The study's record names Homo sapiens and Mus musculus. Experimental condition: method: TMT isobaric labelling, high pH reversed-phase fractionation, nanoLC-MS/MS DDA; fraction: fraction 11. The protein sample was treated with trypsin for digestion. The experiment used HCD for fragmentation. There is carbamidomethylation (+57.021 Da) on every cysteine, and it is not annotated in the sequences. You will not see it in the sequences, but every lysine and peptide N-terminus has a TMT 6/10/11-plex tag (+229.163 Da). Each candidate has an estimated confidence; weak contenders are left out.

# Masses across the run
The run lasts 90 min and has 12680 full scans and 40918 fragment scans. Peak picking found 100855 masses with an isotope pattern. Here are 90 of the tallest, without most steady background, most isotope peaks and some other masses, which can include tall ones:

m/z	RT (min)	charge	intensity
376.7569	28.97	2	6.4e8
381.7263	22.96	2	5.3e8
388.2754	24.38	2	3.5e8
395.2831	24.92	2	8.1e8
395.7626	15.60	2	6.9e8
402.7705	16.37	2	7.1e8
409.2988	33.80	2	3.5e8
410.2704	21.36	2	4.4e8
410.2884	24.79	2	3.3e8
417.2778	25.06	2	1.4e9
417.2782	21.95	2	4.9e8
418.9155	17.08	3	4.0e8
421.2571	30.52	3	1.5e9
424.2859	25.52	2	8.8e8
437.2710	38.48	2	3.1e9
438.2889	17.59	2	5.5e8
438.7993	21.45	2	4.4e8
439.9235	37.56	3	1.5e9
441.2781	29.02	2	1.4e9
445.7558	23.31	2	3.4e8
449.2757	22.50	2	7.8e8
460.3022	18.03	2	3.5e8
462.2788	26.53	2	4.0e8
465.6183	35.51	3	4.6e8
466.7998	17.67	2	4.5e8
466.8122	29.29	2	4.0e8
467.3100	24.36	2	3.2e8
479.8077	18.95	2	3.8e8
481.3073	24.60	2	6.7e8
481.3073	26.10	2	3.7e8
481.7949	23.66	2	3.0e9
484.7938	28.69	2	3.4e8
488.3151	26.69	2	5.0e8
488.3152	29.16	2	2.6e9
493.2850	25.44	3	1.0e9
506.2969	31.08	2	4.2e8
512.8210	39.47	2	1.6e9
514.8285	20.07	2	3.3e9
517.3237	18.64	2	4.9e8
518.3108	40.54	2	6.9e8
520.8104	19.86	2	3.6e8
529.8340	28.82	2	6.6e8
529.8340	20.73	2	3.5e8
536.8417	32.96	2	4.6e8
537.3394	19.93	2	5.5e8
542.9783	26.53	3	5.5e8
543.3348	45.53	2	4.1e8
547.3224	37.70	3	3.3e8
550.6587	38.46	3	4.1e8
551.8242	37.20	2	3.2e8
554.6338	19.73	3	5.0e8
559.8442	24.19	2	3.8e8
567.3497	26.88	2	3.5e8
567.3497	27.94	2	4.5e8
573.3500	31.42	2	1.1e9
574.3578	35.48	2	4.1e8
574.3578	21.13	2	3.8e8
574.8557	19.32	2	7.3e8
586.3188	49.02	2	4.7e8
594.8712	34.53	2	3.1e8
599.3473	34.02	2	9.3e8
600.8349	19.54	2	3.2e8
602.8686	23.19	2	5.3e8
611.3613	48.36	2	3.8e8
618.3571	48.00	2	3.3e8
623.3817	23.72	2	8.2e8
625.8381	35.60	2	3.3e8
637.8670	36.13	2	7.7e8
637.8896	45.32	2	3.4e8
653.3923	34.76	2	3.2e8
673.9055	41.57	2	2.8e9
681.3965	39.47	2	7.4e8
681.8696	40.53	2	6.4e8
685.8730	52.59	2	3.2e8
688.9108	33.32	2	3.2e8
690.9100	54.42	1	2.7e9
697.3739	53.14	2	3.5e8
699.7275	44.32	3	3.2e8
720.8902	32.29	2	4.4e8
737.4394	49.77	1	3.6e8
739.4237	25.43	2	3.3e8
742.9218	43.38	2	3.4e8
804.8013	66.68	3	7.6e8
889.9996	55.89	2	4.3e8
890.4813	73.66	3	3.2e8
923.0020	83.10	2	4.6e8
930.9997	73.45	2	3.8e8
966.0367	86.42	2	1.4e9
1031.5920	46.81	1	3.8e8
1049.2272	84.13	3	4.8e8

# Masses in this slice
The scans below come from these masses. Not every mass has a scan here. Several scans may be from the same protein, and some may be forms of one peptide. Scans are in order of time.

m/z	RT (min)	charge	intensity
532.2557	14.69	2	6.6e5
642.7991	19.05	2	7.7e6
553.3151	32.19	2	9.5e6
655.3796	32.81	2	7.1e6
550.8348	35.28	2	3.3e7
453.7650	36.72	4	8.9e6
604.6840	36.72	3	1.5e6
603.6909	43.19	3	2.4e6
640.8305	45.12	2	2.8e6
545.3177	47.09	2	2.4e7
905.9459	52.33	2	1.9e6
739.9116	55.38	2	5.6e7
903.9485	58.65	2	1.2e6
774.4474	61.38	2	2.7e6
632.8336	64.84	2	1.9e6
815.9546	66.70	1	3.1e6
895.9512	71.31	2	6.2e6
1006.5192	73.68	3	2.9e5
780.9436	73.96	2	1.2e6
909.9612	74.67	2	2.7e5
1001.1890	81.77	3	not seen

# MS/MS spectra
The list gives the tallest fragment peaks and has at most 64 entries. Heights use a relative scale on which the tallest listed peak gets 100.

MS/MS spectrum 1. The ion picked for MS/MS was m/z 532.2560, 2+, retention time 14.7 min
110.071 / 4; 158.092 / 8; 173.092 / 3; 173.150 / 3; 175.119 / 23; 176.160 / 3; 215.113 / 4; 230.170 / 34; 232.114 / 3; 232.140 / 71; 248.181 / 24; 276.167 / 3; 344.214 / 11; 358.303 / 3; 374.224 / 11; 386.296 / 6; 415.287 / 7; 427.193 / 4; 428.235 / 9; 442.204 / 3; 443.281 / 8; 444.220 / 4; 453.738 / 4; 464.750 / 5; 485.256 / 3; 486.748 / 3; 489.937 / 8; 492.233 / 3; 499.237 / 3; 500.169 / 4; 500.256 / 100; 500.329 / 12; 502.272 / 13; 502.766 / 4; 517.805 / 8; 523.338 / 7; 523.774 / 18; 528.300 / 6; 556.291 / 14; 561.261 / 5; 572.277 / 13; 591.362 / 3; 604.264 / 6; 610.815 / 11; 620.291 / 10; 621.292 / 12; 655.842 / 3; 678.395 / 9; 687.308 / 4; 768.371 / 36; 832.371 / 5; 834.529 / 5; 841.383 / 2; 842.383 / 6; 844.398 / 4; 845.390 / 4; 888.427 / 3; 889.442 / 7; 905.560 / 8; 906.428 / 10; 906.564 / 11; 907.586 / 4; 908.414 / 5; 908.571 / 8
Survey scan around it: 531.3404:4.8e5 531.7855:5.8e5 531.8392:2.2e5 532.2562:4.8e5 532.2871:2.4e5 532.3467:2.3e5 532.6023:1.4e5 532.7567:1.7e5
Best hit: M[Oxidation]DGAPDGR (99%)
Explained peaks: precursor-CH4SO++ at 500.256 | y_2+ at 232.140 | b_6-CH4SO+ at 768.371 | cleaved tag at 230.170 | y_1+ at 175.119 | b_4-CH4SO+ at 556.291 | y_6+ at 572.277 | b_4+ at 620.291 | b_2-CH4SO+ at 428.235 | y_1-NH3+ at 158.092 | b_6+ at 832.371 | y_7+ at 687.308 | y_4+ at 444.220 | y_2-NH3+ at 215.113 | y_4-NH3+ at 427.193 | b_3-CH4SO+ at 485.256 | b_2+ at 492.233

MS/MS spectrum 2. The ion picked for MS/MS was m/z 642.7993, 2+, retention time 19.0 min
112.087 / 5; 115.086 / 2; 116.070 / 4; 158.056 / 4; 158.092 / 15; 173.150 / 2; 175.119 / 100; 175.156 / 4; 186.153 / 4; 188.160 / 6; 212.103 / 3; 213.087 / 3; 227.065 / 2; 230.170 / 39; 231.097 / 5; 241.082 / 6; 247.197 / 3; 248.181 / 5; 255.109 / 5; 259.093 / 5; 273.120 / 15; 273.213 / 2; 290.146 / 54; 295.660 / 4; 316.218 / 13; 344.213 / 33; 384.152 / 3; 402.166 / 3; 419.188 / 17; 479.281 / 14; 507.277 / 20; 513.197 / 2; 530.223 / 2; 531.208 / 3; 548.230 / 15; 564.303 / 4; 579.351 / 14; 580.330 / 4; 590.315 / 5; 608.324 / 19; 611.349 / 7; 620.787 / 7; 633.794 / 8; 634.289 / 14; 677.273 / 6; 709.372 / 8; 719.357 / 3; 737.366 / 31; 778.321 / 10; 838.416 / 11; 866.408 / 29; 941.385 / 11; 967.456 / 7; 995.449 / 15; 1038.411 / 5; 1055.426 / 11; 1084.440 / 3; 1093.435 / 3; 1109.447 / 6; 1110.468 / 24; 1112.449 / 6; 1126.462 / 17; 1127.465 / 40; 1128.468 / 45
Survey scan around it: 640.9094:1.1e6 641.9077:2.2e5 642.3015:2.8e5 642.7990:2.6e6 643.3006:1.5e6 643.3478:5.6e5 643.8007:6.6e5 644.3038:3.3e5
Best hit: NYTEEEDR (99%)
Explained peaks: y_1+ at 175.119 | y_2+ at 290.146 | cleaved tag at 230.170 | b_1+ at 344.213 | b_4+ at 737.366 | b_5+ at 866.408 | b_7+ at 1110.468 | b_2+ at 507.277 | b_3+ at 608.324 | y_3+ at 419.188 | b_6+ at 995.449 | y_2-NH3+ at 273.120 | y_4+ at 548.230 | y_1-NH3+ at 158.092 | a_2+ at 479.281 | precursor-NH3++ at 634.289 | a_1+ at 316.218 | y_7+ at 941.385 | a_5+ at 838.416 | y_6+ at 778.321 | precursor-H2O++ at 633.794 | a_4+ at 709.372 | a_6+ at 967.456 | y_5+ at 677.273 | int. EE-H2O at 241.082 | b_3-H2O+ at 590.315 | immonium R-NH3 at 112.087 | int. TE at 231.097 | int. EE at 259.093 | a_3+ at 580.330 | int. TE-H2O at 213.087 | b_4-H2O+ at 719.357 | y_3-NH3+ at 402.166 | y_4-NH3+ at 531.208 | y_4-H2O+ at 530.223

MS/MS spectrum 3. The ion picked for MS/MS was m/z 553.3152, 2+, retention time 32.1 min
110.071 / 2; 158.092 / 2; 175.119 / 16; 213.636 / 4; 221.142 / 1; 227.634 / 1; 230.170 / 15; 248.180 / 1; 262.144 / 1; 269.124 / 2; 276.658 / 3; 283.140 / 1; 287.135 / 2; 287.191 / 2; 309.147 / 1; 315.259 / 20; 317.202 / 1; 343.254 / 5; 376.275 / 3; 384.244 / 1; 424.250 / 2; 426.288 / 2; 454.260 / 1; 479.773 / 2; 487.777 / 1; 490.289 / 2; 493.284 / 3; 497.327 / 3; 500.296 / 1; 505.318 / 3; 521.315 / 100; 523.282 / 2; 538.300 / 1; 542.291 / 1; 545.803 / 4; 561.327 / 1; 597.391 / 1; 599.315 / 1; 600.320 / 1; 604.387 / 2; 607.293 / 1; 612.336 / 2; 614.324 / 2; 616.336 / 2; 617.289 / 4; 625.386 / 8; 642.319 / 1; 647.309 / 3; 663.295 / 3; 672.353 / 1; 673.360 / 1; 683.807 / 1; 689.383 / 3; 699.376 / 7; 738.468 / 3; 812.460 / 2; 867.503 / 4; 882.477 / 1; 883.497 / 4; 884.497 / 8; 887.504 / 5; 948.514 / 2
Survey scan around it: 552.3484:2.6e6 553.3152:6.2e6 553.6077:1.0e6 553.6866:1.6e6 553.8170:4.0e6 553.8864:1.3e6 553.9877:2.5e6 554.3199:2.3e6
Best hit: IM[Oxidation]AQIER (99%)
Explained peaks: precursor-CH4SO++ at 521.315 | a_1+ at 315.259 | y_1+ at 175.119 | cleaved tag at 230.170 | b_4-CH4SO+ at 625.386 | y_6-CH4SO+ at 699.376 | b_1+ at 343.254 | b_4+ at 689.383 | b_5-CH4SO+ at 738.468 | b_3-CH4SO+ at 497.327 | y_5+ at 616.336 | y_1-NH3+ at 158.092 | y_2-NH3+ at 287.135 | b_2-CH4SO+ at 426.288 | b_2+ at 490.289 | b_3+ at 561.327 | y_5-NH3+ at 599.315 | b_4-NH3+ at 672.353

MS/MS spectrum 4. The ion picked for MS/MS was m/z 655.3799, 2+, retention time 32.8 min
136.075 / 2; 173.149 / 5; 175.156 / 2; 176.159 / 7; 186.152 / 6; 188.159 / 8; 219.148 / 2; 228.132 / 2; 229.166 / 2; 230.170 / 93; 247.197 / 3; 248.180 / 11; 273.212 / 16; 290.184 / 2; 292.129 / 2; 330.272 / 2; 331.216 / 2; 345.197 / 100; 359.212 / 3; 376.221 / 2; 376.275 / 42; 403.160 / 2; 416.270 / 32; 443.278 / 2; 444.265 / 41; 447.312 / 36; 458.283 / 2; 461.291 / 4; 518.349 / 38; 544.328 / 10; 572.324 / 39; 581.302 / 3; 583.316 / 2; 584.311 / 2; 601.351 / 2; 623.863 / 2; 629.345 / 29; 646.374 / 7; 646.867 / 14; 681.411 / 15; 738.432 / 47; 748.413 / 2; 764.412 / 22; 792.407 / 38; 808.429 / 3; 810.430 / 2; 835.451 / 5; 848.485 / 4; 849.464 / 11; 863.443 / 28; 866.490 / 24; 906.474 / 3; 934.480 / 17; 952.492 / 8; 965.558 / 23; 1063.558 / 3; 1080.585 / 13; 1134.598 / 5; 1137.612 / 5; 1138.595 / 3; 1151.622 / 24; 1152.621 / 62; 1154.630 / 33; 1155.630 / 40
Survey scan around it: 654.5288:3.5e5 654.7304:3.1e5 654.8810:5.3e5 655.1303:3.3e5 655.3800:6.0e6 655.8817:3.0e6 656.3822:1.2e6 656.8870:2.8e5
Best hit: DVQGYAAK (99%)
Explained peaks: b_1+ at 345.197 | cleaved tag at 230.170 | y_5+ at 738.432 | y_1+ at 376.275 | b_2+ at 444.265 | b_3+ at 572.324 | y_3+ at 518.349 | b_5+ at 792.407 | y_2+ at 447.312 | a_2+ at 416.270 | b_4+ at 629.345 | b_6+ at 863.443 | y_6+ at 866.490 | y_7+ at 965.558 | a_5+ at 764.412 | b_7+ at 934.480 | y_4+ at 681.411 | precursor-NH3++ at 646.867 | y_6-NH3+ at 849.464 | a_3+ at 544.328 | precursor-H2O++ at 646.374 | a_6+ at 835.451 | immonium Y at 136.075 | int. VQ at 228.132 | a_4+ at 601.351 | int. GYA at 292.129

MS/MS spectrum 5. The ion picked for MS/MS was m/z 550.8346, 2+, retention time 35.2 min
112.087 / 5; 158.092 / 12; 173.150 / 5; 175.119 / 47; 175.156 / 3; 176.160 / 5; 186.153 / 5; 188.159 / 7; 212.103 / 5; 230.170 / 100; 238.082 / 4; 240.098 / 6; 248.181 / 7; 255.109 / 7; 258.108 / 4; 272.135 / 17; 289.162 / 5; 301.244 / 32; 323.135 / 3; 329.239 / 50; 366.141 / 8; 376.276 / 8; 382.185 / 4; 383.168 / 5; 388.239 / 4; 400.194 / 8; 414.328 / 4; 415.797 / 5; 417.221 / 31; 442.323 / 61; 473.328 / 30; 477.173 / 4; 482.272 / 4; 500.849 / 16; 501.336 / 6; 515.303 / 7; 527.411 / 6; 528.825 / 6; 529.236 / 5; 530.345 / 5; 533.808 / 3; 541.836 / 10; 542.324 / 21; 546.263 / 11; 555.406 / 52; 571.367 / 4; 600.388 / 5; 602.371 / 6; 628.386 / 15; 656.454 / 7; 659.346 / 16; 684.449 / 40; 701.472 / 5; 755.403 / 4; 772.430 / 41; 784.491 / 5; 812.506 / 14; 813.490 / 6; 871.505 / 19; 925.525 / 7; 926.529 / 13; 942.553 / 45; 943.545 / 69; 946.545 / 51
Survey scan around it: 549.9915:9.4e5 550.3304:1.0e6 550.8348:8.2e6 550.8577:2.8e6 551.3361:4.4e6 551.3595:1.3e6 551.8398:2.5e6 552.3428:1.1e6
Best hit: VLIEQNR (65%); or VLLEQNR (30%)
Explained peaks, taking the likeliest candidate: cleaved tag at 230.170 | b_2+ at 442.323 | b_3+ at 555.406 | b_1+ at 329.239 | y_1+ at 175.119 | y_6+ at 772.430 | b_4+ at 684.449 | a_1+ at 301.244 | y_3+ at 417.221 | precursor-NH3++ at 542.324 | y_2-NH3+ at 272.135 | y_5+ at 659.346 | b_5+ at 812.506 | y_1-NH3+ at 158.092 | y_4+ at 546.263 | y_3-NH3+ at 400.194 | a_4+ at 656.454 | int. EQ-H2O at 240.098 | a_3+ at 527.411 | y_2+ at 289.162 | immonium R-NH3 at 112.087 | y_4-NH3+ at 529.236 | a_2+ at 414.328 | y_6-NH3+ at 755.403 | int. EQ at 258.108

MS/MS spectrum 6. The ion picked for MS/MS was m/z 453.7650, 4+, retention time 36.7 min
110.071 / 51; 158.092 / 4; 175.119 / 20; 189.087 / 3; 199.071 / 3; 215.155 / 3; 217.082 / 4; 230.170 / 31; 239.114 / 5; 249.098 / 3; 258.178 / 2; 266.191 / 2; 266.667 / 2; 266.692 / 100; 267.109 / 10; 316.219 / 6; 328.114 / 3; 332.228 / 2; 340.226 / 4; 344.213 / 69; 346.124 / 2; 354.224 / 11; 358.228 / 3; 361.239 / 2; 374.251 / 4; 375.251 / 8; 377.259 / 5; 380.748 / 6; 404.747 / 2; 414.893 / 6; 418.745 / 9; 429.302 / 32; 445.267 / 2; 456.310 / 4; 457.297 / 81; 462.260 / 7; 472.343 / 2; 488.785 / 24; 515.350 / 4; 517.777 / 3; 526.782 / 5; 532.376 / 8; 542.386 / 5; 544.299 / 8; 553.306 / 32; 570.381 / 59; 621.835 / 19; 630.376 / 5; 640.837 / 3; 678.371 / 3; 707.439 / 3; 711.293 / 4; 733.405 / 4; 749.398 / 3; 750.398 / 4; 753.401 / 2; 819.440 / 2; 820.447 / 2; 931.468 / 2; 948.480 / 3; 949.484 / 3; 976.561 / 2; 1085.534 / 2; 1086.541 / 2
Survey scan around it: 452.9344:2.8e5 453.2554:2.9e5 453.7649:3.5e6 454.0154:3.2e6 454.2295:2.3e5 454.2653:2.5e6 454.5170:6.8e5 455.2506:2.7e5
Best hit: NILHESEIDKR (99%)
Explained peaks: y_2++ at 266.692 | b_2+ at 457.297 | b_1+ at 344.213 | b_3+ at 570.381 | immonium H at 110.071 | y_7++ at 553.306 | a_2+ at 429.302 | cleaved tag at 230.170 | y_6++ at 488.785 | y_1+ at 175.119 | y_8++ at 621.835 | b_4++ at 354.224 | int. HE at 267.109 | b_5++ at 418.745 | y_7-H2O++ at 544.299 | y_2+ at 532.376 | b_6++ at 462.260 | y_4++ at 380.748 | a_1+ at 316.219 | y_8+++ at 414.893 | a_3+ at 542.386 | int. HE-CO at 239.114 | b_7++ at 526.782 | y_3-NH3+ at 630.376 | y_2-NH3+ at 515.350 | int. ES at 217.082 | y_1-NH3+ at 158.092 | b_7-H2O++ at 517.777 | b_4+ at 707.439 | int. HE-H2O at 249.098 | int. ES-H2O at 199.071 | int. ESE-H2O at 328.114 | y_9++ at 678.371 | b_9++ at 640.837 | int. ES-CO at 189.087 | y_6+ at 976.561 | y_5++ at 445.267 | y_2-NH3++ at 258.178 | int. ESE at 346.124

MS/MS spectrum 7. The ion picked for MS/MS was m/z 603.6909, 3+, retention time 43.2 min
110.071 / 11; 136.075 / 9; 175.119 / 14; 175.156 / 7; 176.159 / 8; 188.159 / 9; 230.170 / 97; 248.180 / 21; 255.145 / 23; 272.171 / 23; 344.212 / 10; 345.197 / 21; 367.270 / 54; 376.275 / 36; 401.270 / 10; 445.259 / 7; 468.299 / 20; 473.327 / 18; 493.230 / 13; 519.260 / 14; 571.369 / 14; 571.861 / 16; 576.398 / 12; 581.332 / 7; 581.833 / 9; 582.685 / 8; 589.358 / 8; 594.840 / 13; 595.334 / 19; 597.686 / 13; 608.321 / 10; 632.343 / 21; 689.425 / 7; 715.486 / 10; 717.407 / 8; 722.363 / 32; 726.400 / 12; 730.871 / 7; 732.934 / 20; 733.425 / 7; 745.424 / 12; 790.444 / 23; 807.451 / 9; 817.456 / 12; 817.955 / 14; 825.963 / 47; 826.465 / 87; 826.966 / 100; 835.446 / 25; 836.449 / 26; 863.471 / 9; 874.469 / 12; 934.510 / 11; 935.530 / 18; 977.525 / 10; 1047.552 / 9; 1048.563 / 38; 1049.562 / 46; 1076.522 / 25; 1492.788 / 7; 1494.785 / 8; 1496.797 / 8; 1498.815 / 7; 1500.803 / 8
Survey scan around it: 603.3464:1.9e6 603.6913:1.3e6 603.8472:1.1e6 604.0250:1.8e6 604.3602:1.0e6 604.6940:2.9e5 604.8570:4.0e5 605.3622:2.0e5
Best hit: DSSLLESDKK (99%)
Explained peaks: cleaved tag at 230.170 | y_2++ at 367.270 | y_1+ at 376.275 | b_8+ at 1076.522 | b_1+ at 345.197 | b_4+ at 632.343 | y_9++ at 732.934 | y_4++ at 468.299 | b_3+ at 519.260 | precursor-H2O+++ at 597.686 | b_6+ at 874.469 | b_5+ at 745.424 | y_6++ at 589.358 | y_8++ at 689.425

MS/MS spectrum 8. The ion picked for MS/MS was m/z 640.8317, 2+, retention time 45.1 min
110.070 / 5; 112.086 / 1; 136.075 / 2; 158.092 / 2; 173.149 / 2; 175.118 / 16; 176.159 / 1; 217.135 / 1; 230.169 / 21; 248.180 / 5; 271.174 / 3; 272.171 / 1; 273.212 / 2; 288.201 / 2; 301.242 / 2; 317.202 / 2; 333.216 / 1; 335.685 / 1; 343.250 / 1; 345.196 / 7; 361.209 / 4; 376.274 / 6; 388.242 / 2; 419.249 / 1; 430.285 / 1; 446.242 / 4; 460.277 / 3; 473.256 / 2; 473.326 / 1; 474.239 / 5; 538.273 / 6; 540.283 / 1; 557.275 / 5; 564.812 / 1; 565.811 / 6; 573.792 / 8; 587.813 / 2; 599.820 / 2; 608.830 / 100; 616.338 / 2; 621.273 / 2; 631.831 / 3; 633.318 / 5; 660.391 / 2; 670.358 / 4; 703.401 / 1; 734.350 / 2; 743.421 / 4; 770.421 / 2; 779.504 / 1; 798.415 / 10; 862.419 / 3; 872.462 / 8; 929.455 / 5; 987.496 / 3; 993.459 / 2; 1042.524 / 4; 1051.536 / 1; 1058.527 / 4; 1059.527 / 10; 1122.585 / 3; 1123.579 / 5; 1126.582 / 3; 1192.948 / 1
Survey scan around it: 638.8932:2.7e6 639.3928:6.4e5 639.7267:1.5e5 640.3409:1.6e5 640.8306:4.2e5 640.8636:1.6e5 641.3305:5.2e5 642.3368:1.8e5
Best hit: DEM[Oxidation]LQMIR (99%)
Explained peaks: precursor-CH4SO++ at 608.830 | cleaved tag at 230.169 | y_1+ at 175.118 | b_5-CH4SO+ at 798.415 | y_7-CH4SO+ at 872.462 | b_1+ at 345.196 | b_6-CH4SO+ at 929.455 | b_3-CH4SO+ at 557.275 | b_2+ at 474.239 | b_4-CH4SO+ at 670.358 | a_2+ at 446.242 | y_6-CH4SO+ at 743.421 | b_5+ at 862.419 | y_2-NH3+ at 271.174 | precursor-H2O++ at 631.831 | a_1+ at 317.202 | b_3+ at 621.273 | y_5+ at 660.391 | b_4+ at 734.350 | y_2+ at 288.201 | b_6+ at 993.459 | y_1-NH3+ at 158.092 | y_3+ at 419.249 | immonium R-NH3 at 112.086

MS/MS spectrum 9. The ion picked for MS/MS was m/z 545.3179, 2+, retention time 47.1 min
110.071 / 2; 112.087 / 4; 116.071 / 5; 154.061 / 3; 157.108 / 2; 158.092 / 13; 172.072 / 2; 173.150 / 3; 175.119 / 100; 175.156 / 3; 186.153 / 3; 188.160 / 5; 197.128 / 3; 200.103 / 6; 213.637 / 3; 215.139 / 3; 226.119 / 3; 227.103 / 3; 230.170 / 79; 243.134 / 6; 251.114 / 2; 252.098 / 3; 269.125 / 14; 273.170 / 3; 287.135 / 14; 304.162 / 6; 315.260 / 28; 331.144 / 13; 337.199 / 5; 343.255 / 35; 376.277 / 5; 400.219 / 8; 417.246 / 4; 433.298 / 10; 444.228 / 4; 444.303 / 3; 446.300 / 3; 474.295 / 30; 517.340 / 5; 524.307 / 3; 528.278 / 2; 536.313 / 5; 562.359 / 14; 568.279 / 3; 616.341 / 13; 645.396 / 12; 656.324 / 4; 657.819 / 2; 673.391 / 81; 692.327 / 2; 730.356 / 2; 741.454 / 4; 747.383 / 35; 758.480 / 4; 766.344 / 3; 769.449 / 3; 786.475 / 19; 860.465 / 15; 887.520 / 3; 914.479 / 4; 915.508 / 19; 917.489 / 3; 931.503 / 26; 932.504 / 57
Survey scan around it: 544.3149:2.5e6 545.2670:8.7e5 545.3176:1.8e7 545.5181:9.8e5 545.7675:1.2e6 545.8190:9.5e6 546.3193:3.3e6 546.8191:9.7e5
Relative to scan 3, the neutral mass is about 15.99 Da lighter. Recurring here: scan 3's b_1+, y_1+ and y_5+. Shifted by that mass: scan 3's b_2+ to 474.295, b_4+ to 673.391.
Best hit: IMAQIER (90%)
Explained peaks: y_1+ at 175.119 | b_4+ at 673.391 | cleaved tag at 230.170 | b_1+ at 343.255 | y_6+ at 747.383 | b_2+ at 474.295 | a_1+ at 315.260 | b_5+ at 786.475 | y_2-NH3+ at 287.135 | y_5+ at 616.341 | y_1-NH3+ at 158.092 | int. MAQ at 331.144 | a_4+ at 645.396 | y_3-NH3+ at 400.219 | int. AQ at 200.103 | y_2+ at 304.162 | int. IE at 243.134 | a_3+ at 517.340 | precursor-H2O++ at 536.313 | immonium R-NH3 at 112.087 | y_3+ at 417.246 | int. MAQI at 444.228 | a_5+ at 758.480 | a_2+ at 446.300 | b_5-NH3+ at 769.449 | int. IE-CO at 215.139 | y_4-NH3+ at 528.278 | y_1-H2O+ at 157.108 | y_6-NH3+ at 730.356

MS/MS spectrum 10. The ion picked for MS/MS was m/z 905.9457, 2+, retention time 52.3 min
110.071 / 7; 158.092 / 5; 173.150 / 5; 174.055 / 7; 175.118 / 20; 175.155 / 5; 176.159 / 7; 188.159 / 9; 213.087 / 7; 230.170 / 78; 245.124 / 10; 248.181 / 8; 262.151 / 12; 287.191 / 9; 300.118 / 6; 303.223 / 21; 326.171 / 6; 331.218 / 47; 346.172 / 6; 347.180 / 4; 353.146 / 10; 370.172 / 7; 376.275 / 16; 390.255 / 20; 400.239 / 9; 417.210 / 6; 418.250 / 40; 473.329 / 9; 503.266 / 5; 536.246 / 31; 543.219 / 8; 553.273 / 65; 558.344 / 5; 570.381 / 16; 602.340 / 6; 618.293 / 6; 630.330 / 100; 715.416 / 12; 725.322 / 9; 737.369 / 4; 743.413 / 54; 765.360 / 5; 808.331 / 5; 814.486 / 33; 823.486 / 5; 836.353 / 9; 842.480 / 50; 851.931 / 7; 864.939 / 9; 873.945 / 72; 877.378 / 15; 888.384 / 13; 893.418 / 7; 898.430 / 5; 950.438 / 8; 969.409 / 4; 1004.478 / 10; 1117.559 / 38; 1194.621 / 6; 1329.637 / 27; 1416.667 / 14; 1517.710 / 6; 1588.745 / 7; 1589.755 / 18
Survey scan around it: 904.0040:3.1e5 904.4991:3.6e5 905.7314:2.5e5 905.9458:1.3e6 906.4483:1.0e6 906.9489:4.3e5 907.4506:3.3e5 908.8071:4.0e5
Best hit: TSPDLVPM[Oxidation]GDW[Trp->Kynurenin]TSR (85%)
Explained peaks: b_4+ at 630.330 | cleaved tag at 230.170 | precursor-CH4SO++ at 873.945 | y_4+ at 553.273 | b_5+ at 743.413 | b_6+ at 842.480 | b_1+ at 331.218 | b_2+ at 418.250 | y_10-CH4SO+ at 1117.559 | a_6+ at 814.486 | y_4-NH3+ at 536.246 | y_12-CH4SO+ at 1329.637 | a_1+ at 303.223 | y_1+ at 175.118 | a_2+ at 390.255 | y_13-CH4SO+ at 1416.667 | a_5+ at 715.416 | y_2+ at 262.151 | y_2-NH3+ at 245.124 | y_9-CH4SO+ at 1004.478 | b_2-H2O+ at 400.239 | y_6+ at 725.322 | int. PD at 213.087 | int. PDL at 326.171 | b_10-CH4SO+ at 1194.621 | y_3-NH3+ at 346.172 | int. SPD at 300.118 | y_1-NH3+ at 158.092 | y_8+ at 969.409

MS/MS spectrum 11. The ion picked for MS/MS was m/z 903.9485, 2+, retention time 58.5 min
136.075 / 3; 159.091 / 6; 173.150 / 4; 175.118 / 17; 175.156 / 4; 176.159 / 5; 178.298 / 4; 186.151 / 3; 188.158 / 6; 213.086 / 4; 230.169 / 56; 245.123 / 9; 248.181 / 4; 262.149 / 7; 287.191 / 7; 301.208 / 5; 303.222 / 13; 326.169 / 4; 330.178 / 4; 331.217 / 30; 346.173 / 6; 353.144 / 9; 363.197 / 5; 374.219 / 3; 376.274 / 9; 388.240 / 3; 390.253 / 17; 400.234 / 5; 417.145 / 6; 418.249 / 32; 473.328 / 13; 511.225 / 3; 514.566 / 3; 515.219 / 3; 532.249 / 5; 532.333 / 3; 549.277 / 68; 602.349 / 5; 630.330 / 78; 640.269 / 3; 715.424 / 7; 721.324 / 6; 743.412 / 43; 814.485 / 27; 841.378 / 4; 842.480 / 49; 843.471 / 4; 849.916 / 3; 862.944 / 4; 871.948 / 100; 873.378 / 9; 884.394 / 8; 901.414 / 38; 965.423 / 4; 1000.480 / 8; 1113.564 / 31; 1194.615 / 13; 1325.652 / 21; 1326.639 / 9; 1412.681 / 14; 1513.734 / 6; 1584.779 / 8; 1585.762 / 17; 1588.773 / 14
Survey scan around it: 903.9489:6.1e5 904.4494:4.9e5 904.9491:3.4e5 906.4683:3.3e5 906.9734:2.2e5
Against scan 10, this peptide measures about 3.99 Da lighter. The peaks in common include scan 10's b_1+, b_2+, b_4+, b_5+, b_6+, y_1+ and y_2+. Moved by the same mass: scan 10's y_4+ to 549.277, y_6+ to 721.324.
Best hit: TSPDLVPM[Oxidation]GDWTSR (99%)
Explained peaks: precursor-CH4SO++ at 871.948 | b_4+ at 630.330 | y_4+ at 549.277 | cleaved tag at 230.169 | b_6+ at 842.480 | b_5+ at 743.412 | y_8-CH4SO+ at 901.414 | b_2+ at 418.249 | y_10-CH4SO+ at 1113.564 | b_1+ at 331.217 | a_6+ at 814.485 | y_12-CH4SO+ at 1325.652 | y_1+ at 175.118 | a_2+ at 390.253 | y_13-CH4SO+ at 1412.681 | b_10-CH4SO+ at 1194.615 | a_1+ at 303.222 | y_2-NH3+ at 245.123 | y_9-CH4SO+ at 1000.480 | y_2+ at 262.149 | y_3-NH3+ at 346.173 | y_6+ at 721.324 | int. PM[Oxidation]GD at 417.145 | immonium W at 159.091 | b_2-H2O+ at 400.234 | y_3+ at 363.197 | y_4-NH3+ at 532.249 | int. PDL at 326.169 | int. PD at 213.086

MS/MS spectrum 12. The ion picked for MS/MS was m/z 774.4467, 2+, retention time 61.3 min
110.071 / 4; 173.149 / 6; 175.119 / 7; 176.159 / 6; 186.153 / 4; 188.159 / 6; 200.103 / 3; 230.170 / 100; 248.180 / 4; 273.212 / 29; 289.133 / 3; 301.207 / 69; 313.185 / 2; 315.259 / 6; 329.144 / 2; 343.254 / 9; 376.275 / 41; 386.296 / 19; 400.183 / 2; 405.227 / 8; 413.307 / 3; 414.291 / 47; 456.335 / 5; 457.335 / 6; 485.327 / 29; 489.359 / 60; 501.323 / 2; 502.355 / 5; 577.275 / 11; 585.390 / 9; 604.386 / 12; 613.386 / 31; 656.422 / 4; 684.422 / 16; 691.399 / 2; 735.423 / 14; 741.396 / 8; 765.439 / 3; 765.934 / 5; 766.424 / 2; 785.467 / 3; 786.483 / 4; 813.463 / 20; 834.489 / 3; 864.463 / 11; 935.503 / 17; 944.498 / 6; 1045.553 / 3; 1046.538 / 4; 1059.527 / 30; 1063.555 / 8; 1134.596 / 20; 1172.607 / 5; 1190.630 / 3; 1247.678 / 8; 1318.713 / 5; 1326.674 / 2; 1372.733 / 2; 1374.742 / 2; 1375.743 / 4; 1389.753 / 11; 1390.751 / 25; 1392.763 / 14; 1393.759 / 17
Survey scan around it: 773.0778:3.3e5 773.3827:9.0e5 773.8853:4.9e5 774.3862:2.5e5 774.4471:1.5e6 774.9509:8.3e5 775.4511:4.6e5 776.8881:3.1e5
Best hit: AIAQAEMDLK (99%)
Explained peaks: cleaved tag at 230.170 | b_1+ at 301.207 | y_2+ at 489.359 | b_2+ at 414.291 | y_1+ at 376.275 | b_4+ at 613.386 | b_8+ at 1059.527 | a_1+ at 273.212 | b_3+ at 485.327 | b_6+ at 813.463 | y_8+ at 1134.596 | a_2+ at 386.296 | y_6+ at 935.503 | b_5+ at 684.422 | y_4+ at 735.423 | y_3+ at 604.386 | y_5+ at 864.463 | a_4+ at 585.390 | y_9+ at 1247.678 | y_7+ at 1063.555 | b_7+ at 944.498 | a_3+ at 457.335 | b_9+ at 1172.607 | precursor-NH3++ at 765.934 | y_7-NH3+ at 1046.538 | a_5+ at 656.422 | a_6+ at 785.467 | int. AQ at 200.103 | precursor-H2O++ at 765.439 | y_7-H2O+ at 1045.553 | int. QAE at 329.144 | int. IAQ at 313.185 | int. AQAE at 400.183

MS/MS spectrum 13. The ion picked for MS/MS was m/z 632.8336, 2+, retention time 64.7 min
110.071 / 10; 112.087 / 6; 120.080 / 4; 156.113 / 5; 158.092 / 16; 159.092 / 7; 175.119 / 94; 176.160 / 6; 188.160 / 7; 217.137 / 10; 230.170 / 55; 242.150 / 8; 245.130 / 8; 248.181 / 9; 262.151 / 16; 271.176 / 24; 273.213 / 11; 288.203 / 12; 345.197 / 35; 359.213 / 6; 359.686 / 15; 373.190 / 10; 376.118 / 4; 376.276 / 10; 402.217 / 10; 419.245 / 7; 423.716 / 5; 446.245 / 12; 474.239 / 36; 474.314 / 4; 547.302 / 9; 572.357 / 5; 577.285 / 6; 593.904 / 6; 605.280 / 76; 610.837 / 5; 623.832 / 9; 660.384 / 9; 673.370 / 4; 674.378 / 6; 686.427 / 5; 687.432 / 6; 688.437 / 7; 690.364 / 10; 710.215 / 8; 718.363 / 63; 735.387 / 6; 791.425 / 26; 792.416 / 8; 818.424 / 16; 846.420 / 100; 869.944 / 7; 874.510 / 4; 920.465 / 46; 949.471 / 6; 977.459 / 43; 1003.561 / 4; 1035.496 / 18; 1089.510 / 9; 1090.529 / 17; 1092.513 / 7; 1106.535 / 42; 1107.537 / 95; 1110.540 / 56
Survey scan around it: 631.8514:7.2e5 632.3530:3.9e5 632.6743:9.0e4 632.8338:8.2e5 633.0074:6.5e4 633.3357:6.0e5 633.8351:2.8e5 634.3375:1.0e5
Relative to scan 8, the neutral mass is about 16.00 Da lighter. Shared peaks include scan 8's b_1+, b_2+, y_1+, y_2+, y_3+ and y_5+. Shifted by that mass: that scan's b_3+ to 605.280, b_4+ to 718.363, b_5+ to 846.420, b_6+ to 977.459.
Best hit: DEMLQMIR (99%)
Explained peaks: b_5+ at 846.420 | y_1+ at 175.119 | b_3+ at 605.280 | b_4+ at 718.363 | cleaved tag at 230.170 | y_7+ at 920.465 | b_6+ at 977.459 | b_2+ at 474.239 | b_1+ at 345.197 | y_6+ at 791.425 | y_2-NH3+ at 271.176 | y_1-NH3+ at 158.092 | a_5+ at 818.424 | y_2+ at 288.203 | a_2+ at 446.245 | y_3-NH3+ at 402.217 | int. ML-CO at 217.137 | int. MLQ at 373.190 | a_4+ at 690.364 | precursor-H2O++ at 623.832 | y_5+ at 660.384 | y_4+ at 547.302 | int. ML at 245.130 | int. LQ at 242.150 | y_3+ at 419.245 | a_6+ at 949.471 | a_3+ at 577.285 | immonium R-NH3 at 112.087

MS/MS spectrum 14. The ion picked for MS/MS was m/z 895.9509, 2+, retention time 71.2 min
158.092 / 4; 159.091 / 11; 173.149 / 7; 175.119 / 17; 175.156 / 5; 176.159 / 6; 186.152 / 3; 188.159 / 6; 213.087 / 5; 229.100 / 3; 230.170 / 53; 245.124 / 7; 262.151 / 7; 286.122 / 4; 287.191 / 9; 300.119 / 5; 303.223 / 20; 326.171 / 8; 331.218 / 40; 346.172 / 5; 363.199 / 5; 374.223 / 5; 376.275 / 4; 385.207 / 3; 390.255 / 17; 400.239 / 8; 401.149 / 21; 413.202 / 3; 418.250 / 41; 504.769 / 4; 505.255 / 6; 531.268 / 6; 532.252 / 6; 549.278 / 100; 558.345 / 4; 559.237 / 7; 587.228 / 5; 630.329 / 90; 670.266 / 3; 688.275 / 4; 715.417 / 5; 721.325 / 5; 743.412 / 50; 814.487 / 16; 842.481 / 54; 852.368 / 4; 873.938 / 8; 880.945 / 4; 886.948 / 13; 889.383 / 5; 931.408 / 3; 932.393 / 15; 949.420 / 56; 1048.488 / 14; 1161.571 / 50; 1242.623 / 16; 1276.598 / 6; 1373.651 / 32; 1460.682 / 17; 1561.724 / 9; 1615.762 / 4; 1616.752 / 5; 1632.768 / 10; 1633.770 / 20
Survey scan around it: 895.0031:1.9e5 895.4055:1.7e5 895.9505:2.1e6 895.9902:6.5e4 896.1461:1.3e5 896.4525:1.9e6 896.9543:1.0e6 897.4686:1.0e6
Against scan 11, this peptide measures about 16.00 Da lighter. Recurring here: that scan's b_4+, b_5+, b_6+, y_1+, y_2+, y_3+, y_4+ and y_6+.
Best hit: TSPDLVPMGDWTSR (99%)
Explained peaks: y_4+ at 549.278 | b_4+ at 630.329 | y_8+ at 949.420 | b_6+ at 842.481 | cleaved tag at 230.170 | b_5+ at 743.412 | y_10+ at 1161.571 | b_2+ at 418.250 | b_1+ at 331.218 | y_12+ at 1373.651 | int. PMGD at 401.149 | a_1+ at 303.223 | a_2+ at 390.255 | y_1+ at 175.119 | y_13+ at 1460.682 | b_10+ at 1242.623 | a_6+ at 814.487 | y_8-NH3+ at 932.393 | y_9+ at 1048.488 | precursor-H2O++ at 886.948 | immonium W at 159.091 | b_2-H2O+ at 400.239 | int. PDL at 326.171 | y_2-NH3+ at 245.124 | y_2+ at 262.151 | y_4-H2O+ at 531.268 | y_11+ at 1276.598 | y_4-NH3+ at 532.252 | y_3+ at 363.199 | int. PD at 213.087 | y_3-NH3+ at 346.172 | int. PMGDW at 587.228 | a_5+ at 715.417 | int. SPD at 300.119 | y_6+ at 721.325 | y_1-NH3+ at 158.092 | int. PMG at 286.122 | int. PMGDWT at 688.275 | y_7+ at 852.368 | int. SPDL at 413.202 | y_8-H2O+ at 931.408 | int. PM at 229.100

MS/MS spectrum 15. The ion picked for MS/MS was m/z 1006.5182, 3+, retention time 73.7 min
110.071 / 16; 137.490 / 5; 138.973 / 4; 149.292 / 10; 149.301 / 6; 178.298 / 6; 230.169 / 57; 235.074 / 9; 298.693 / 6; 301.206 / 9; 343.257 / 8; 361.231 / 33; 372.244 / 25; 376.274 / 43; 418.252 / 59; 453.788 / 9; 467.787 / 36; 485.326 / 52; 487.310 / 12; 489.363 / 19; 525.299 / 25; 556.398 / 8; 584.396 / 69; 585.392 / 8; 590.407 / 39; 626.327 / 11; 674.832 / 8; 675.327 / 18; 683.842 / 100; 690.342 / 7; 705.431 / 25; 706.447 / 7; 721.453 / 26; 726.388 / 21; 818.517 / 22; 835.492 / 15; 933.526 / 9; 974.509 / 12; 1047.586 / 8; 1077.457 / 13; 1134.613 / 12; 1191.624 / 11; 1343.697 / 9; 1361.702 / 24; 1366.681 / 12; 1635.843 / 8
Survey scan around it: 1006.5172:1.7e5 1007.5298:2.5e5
Best hit: AAIVHNVDSDDLISM[Oxidation]GSNDIDTLK (99%)
Explained peaks: b_11++ at 683.842 | b_4+ at 584.396 | b_6++ at 418.252 | cleaved tag at 230.169 | b_3+ at 485.326 | y_1+ at 376.274 | y_3+ at 590.407 | b_7++ at 467.787 | b_5++ at 361.231 | b_5+ at 721.453 | y_4+ at 705.431 | b_8++ at 525.299 | b_2+ at 372.244 | y_11-CH4SO+ at 1361.702 | y_5+ at 818.517 | y_2+ at 489.363 | b_11-NH3++ at 675.327 | immonium H at 110.071 | b_6+ at 835.492 | b_11+ at 1366.681 | y_8+ at 1134.613 | b_10++ at 626.327 | int. SM[Oxidation] at 235.074 | b_1+ at 301.206 | y_7+ at 1047.586 | b_11-H2O++ at 674.832 | a_4+ at 556.398

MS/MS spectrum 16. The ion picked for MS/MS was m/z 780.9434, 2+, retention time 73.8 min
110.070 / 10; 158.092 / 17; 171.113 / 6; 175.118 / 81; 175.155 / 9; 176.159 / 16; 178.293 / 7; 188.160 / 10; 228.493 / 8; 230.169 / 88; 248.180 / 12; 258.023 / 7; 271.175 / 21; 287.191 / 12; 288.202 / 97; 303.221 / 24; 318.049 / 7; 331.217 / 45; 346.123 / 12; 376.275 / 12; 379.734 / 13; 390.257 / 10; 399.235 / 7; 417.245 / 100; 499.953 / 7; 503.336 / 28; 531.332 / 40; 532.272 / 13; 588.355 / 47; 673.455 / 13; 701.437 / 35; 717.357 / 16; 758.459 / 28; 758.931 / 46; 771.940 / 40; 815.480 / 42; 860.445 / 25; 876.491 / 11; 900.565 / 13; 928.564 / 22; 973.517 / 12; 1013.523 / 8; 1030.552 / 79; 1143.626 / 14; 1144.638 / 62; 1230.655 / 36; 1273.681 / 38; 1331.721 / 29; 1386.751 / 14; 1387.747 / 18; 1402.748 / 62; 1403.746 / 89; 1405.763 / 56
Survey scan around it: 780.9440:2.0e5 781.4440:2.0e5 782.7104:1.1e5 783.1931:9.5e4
Best hit: TSIGLGGLTDELR (99%)
Explained peaks: y_3+ at 417.245 | y_2+ at 288.202 | cleaved tag at 230.169 | y_1+ at 175.118 | y_10+ at 1030.552 | b_10+ at 1144.638 | b_4+ at 588.355 | b_1+ at 331.217 | b_7+ at 815.480 | precursor-H2O++ at 771.940 | b_3+ at 531.332 | b_11+ at 1273.681 | y_12+ at 1230.655 | b_5+ at 701.437 | b_6+ at 758.459 | a_3+ at 503.336 | y_8+ at 860.445 | a_1+ at 303.221 | b_8+ at 928.564 | y_2-NH3+ at 271.175 | b_12+ isotope at 1387.747 | y_1-NH3+ at 158.092 | b_12+ at 1386.751 | y_11+ at 1143.626 | y_4+ at 532.272 | a_8+ at 900.565 | int. TDE at 346.123 | a_2+ at 390.257 | y_10-NH3+ at 1013.523 | y_3-H2O+ at 399.235 | int. IG at 171.113

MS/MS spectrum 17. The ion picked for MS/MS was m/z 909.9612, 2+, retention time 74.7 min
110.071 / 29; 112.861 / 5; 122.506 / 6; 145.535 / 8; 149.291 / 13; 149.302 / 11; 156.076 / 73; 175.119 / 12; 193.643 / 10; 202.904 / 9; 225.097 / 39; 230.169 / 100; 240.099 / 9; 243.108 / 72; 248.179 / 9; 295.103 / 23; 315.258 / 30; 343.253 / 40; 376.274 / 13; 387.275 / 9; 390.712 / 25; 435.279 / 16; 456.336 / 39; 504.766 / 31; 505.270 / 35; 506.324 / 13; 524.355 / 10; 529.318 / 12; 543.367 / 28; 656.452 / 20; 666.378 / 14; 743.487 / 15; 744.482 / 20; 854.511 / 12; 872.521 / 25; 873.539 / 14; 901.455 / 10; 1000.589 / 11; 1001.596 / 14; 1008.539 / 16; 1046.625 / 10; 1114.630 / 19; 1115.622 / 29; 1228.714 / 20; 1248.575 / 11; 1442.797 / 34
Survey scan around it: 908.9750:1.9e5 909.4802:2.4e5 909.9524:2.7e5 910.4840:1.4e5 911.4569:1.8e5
Best hit: no peptide assigned

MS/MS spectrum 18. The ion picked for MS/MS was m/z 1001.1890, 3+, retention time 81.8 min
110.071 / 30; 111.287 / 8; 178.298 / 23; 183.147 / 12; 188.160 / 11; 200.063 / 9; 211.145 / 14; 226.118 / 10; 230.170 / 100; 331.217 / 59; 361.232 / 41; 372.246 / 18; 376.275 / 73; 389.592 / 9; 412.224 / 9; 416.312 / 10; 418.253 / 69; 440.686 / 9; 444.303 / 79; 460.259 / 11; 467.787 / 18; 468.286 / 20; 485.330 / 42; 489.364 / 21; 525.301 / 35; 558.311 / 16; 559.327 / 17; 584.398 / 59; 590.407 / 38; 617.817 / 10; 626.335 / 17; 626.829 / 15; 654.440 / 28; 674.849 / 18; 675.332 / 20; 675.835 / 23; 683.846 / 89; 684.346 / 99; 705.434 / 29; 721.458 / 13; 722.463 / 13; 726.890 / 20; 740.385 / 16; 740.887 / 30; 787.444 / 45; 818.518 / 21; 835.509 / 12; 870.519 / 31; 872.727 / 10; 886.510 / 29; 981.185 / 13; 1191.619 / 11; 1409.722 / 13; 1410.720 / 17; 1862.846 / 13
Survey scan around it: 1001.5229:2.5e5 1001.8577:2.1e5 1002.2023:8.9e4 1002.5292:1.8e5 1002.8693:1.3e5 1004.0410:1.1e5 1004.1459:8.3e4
Against scan 15, this peptide measures about 15.99 Da lighter. Shared peaks include scan 15's b_8++, b_10++, b_11++, y_1+, y_2+, y_3+, y_4+ and y_5+.
Best hit: AAIVHNVDSDDLISMGSNDIDTLK (99%)
Explained peaks: cleaved tag at 230.170 | b_11++ isotope at 684.346 | b_11++ at 683.846 | y_1+ at 376.275 | b_6++ at 418.253 | b_4+ at 584.398 | b_3+ at 485.330 | b_5++ at 361.232 | y_3+ at 590.407 | b_8++ at 525.301 | immonium H at 110.071 | y_4+ at 705.434 | b_11-NH3++ isotope at 675.835 | y_5+ at 818.518 | y_2+ at 489.364 | b_11-NH3++ at 675.332 | b_7++ isotope at 468.286 | b_2+ at 372.246 | b_11-H2O++ at 674.849 | b_7++ at 467.787 | b_10++ at 626.335 | y_11+ isotope at 1410.720 | b_12++ at 740.385 | y_11+ at 1409.722 | b_5+ at 721.458 | b_6+ at 835.509 | b_10-NH3++ at 617.817

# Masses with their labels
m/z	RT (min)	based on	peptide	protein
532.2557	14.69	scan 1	M[Oxidation]DGAPDGR	Smarca5
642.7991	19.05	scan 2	NYTEEEDR	Smarca5 (or a close relative)
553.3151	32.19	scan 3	IM[Oxidation]AQIER	Smarca5 (or a close relative)
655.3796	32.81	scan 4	DVQGYAAK	Ap2a2 (or a close relative)
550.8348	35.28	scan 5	VLIEQNR (I or L uncertain)	Plod3 (or a close relative)
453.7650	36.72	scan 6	NILHESEIDKR	Cwc22
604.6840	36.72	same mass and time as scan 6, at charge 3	NILHESEIDKR	Cwc22
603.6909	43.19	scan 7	DSSLLESDKK	Nvl
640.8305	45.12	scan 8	DEM[Oxidation]LQMIR	Smarca5
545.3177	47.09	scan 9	IMAQIER	Smarca5 (or a close relative)
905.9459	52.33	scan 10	TSPDLVPM[Oxidation]GDW[Trp->Kynurenin]TSR	Ap2a2
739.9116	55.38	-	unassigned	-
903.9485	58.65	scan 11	TSPDLVPM[Oxidation]GDWTSR	Ap2a2
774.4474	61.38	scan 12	AIAQAEMDLK	Mcu
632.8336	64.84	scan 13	DEMLQMIR	Smarca5
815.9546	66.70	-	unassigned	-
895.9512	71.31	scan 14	TSPDLVPMGDWTSR	Ap2a2
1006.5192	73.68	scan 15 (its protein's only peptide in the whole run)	AAIVHNVDSDDLISM[Oxidation]GSNDIDTLK	Rnf13 (rests on one peptide)
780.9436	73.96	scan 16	TSIGLGGLTDELR	Cwc22
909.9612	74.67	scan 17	unassigned	-
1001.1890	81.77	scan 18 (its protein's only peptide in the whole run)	AAIVHNVDSDDLISMGSNDIDTLK	Rnf13 (rests on one peptide)

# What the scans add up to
- Scans 1, 2, 3, 8, 9 and 13: 4 peptides of SWI/SNF-related matrix-associated actin-dependent regulator of chromatin subfamily A member 5 (Smarca5, Q91ZW3). These scans cover residues 647-654, 899-905, 945-952 and 1036-1043 of its 1051 residues. 2 of the peptides could also come from a close relative.
- Scans 4, 10, 11 and 14: 2 peptides of AP-2 complex subunit alpha-2 (Ap2a2, P17427). These scans cover residues 178-191 and 473-480 of its 938 residues. 1 of the peptides could also come from a close relative.
- Scans 6 and 16: 2 peptides of Pre-mRNA-splicing factor CWC22 homolog (Cwc22, Q8C5N3). These scans cover residues 319-329 and 631-643 of its 908 residues.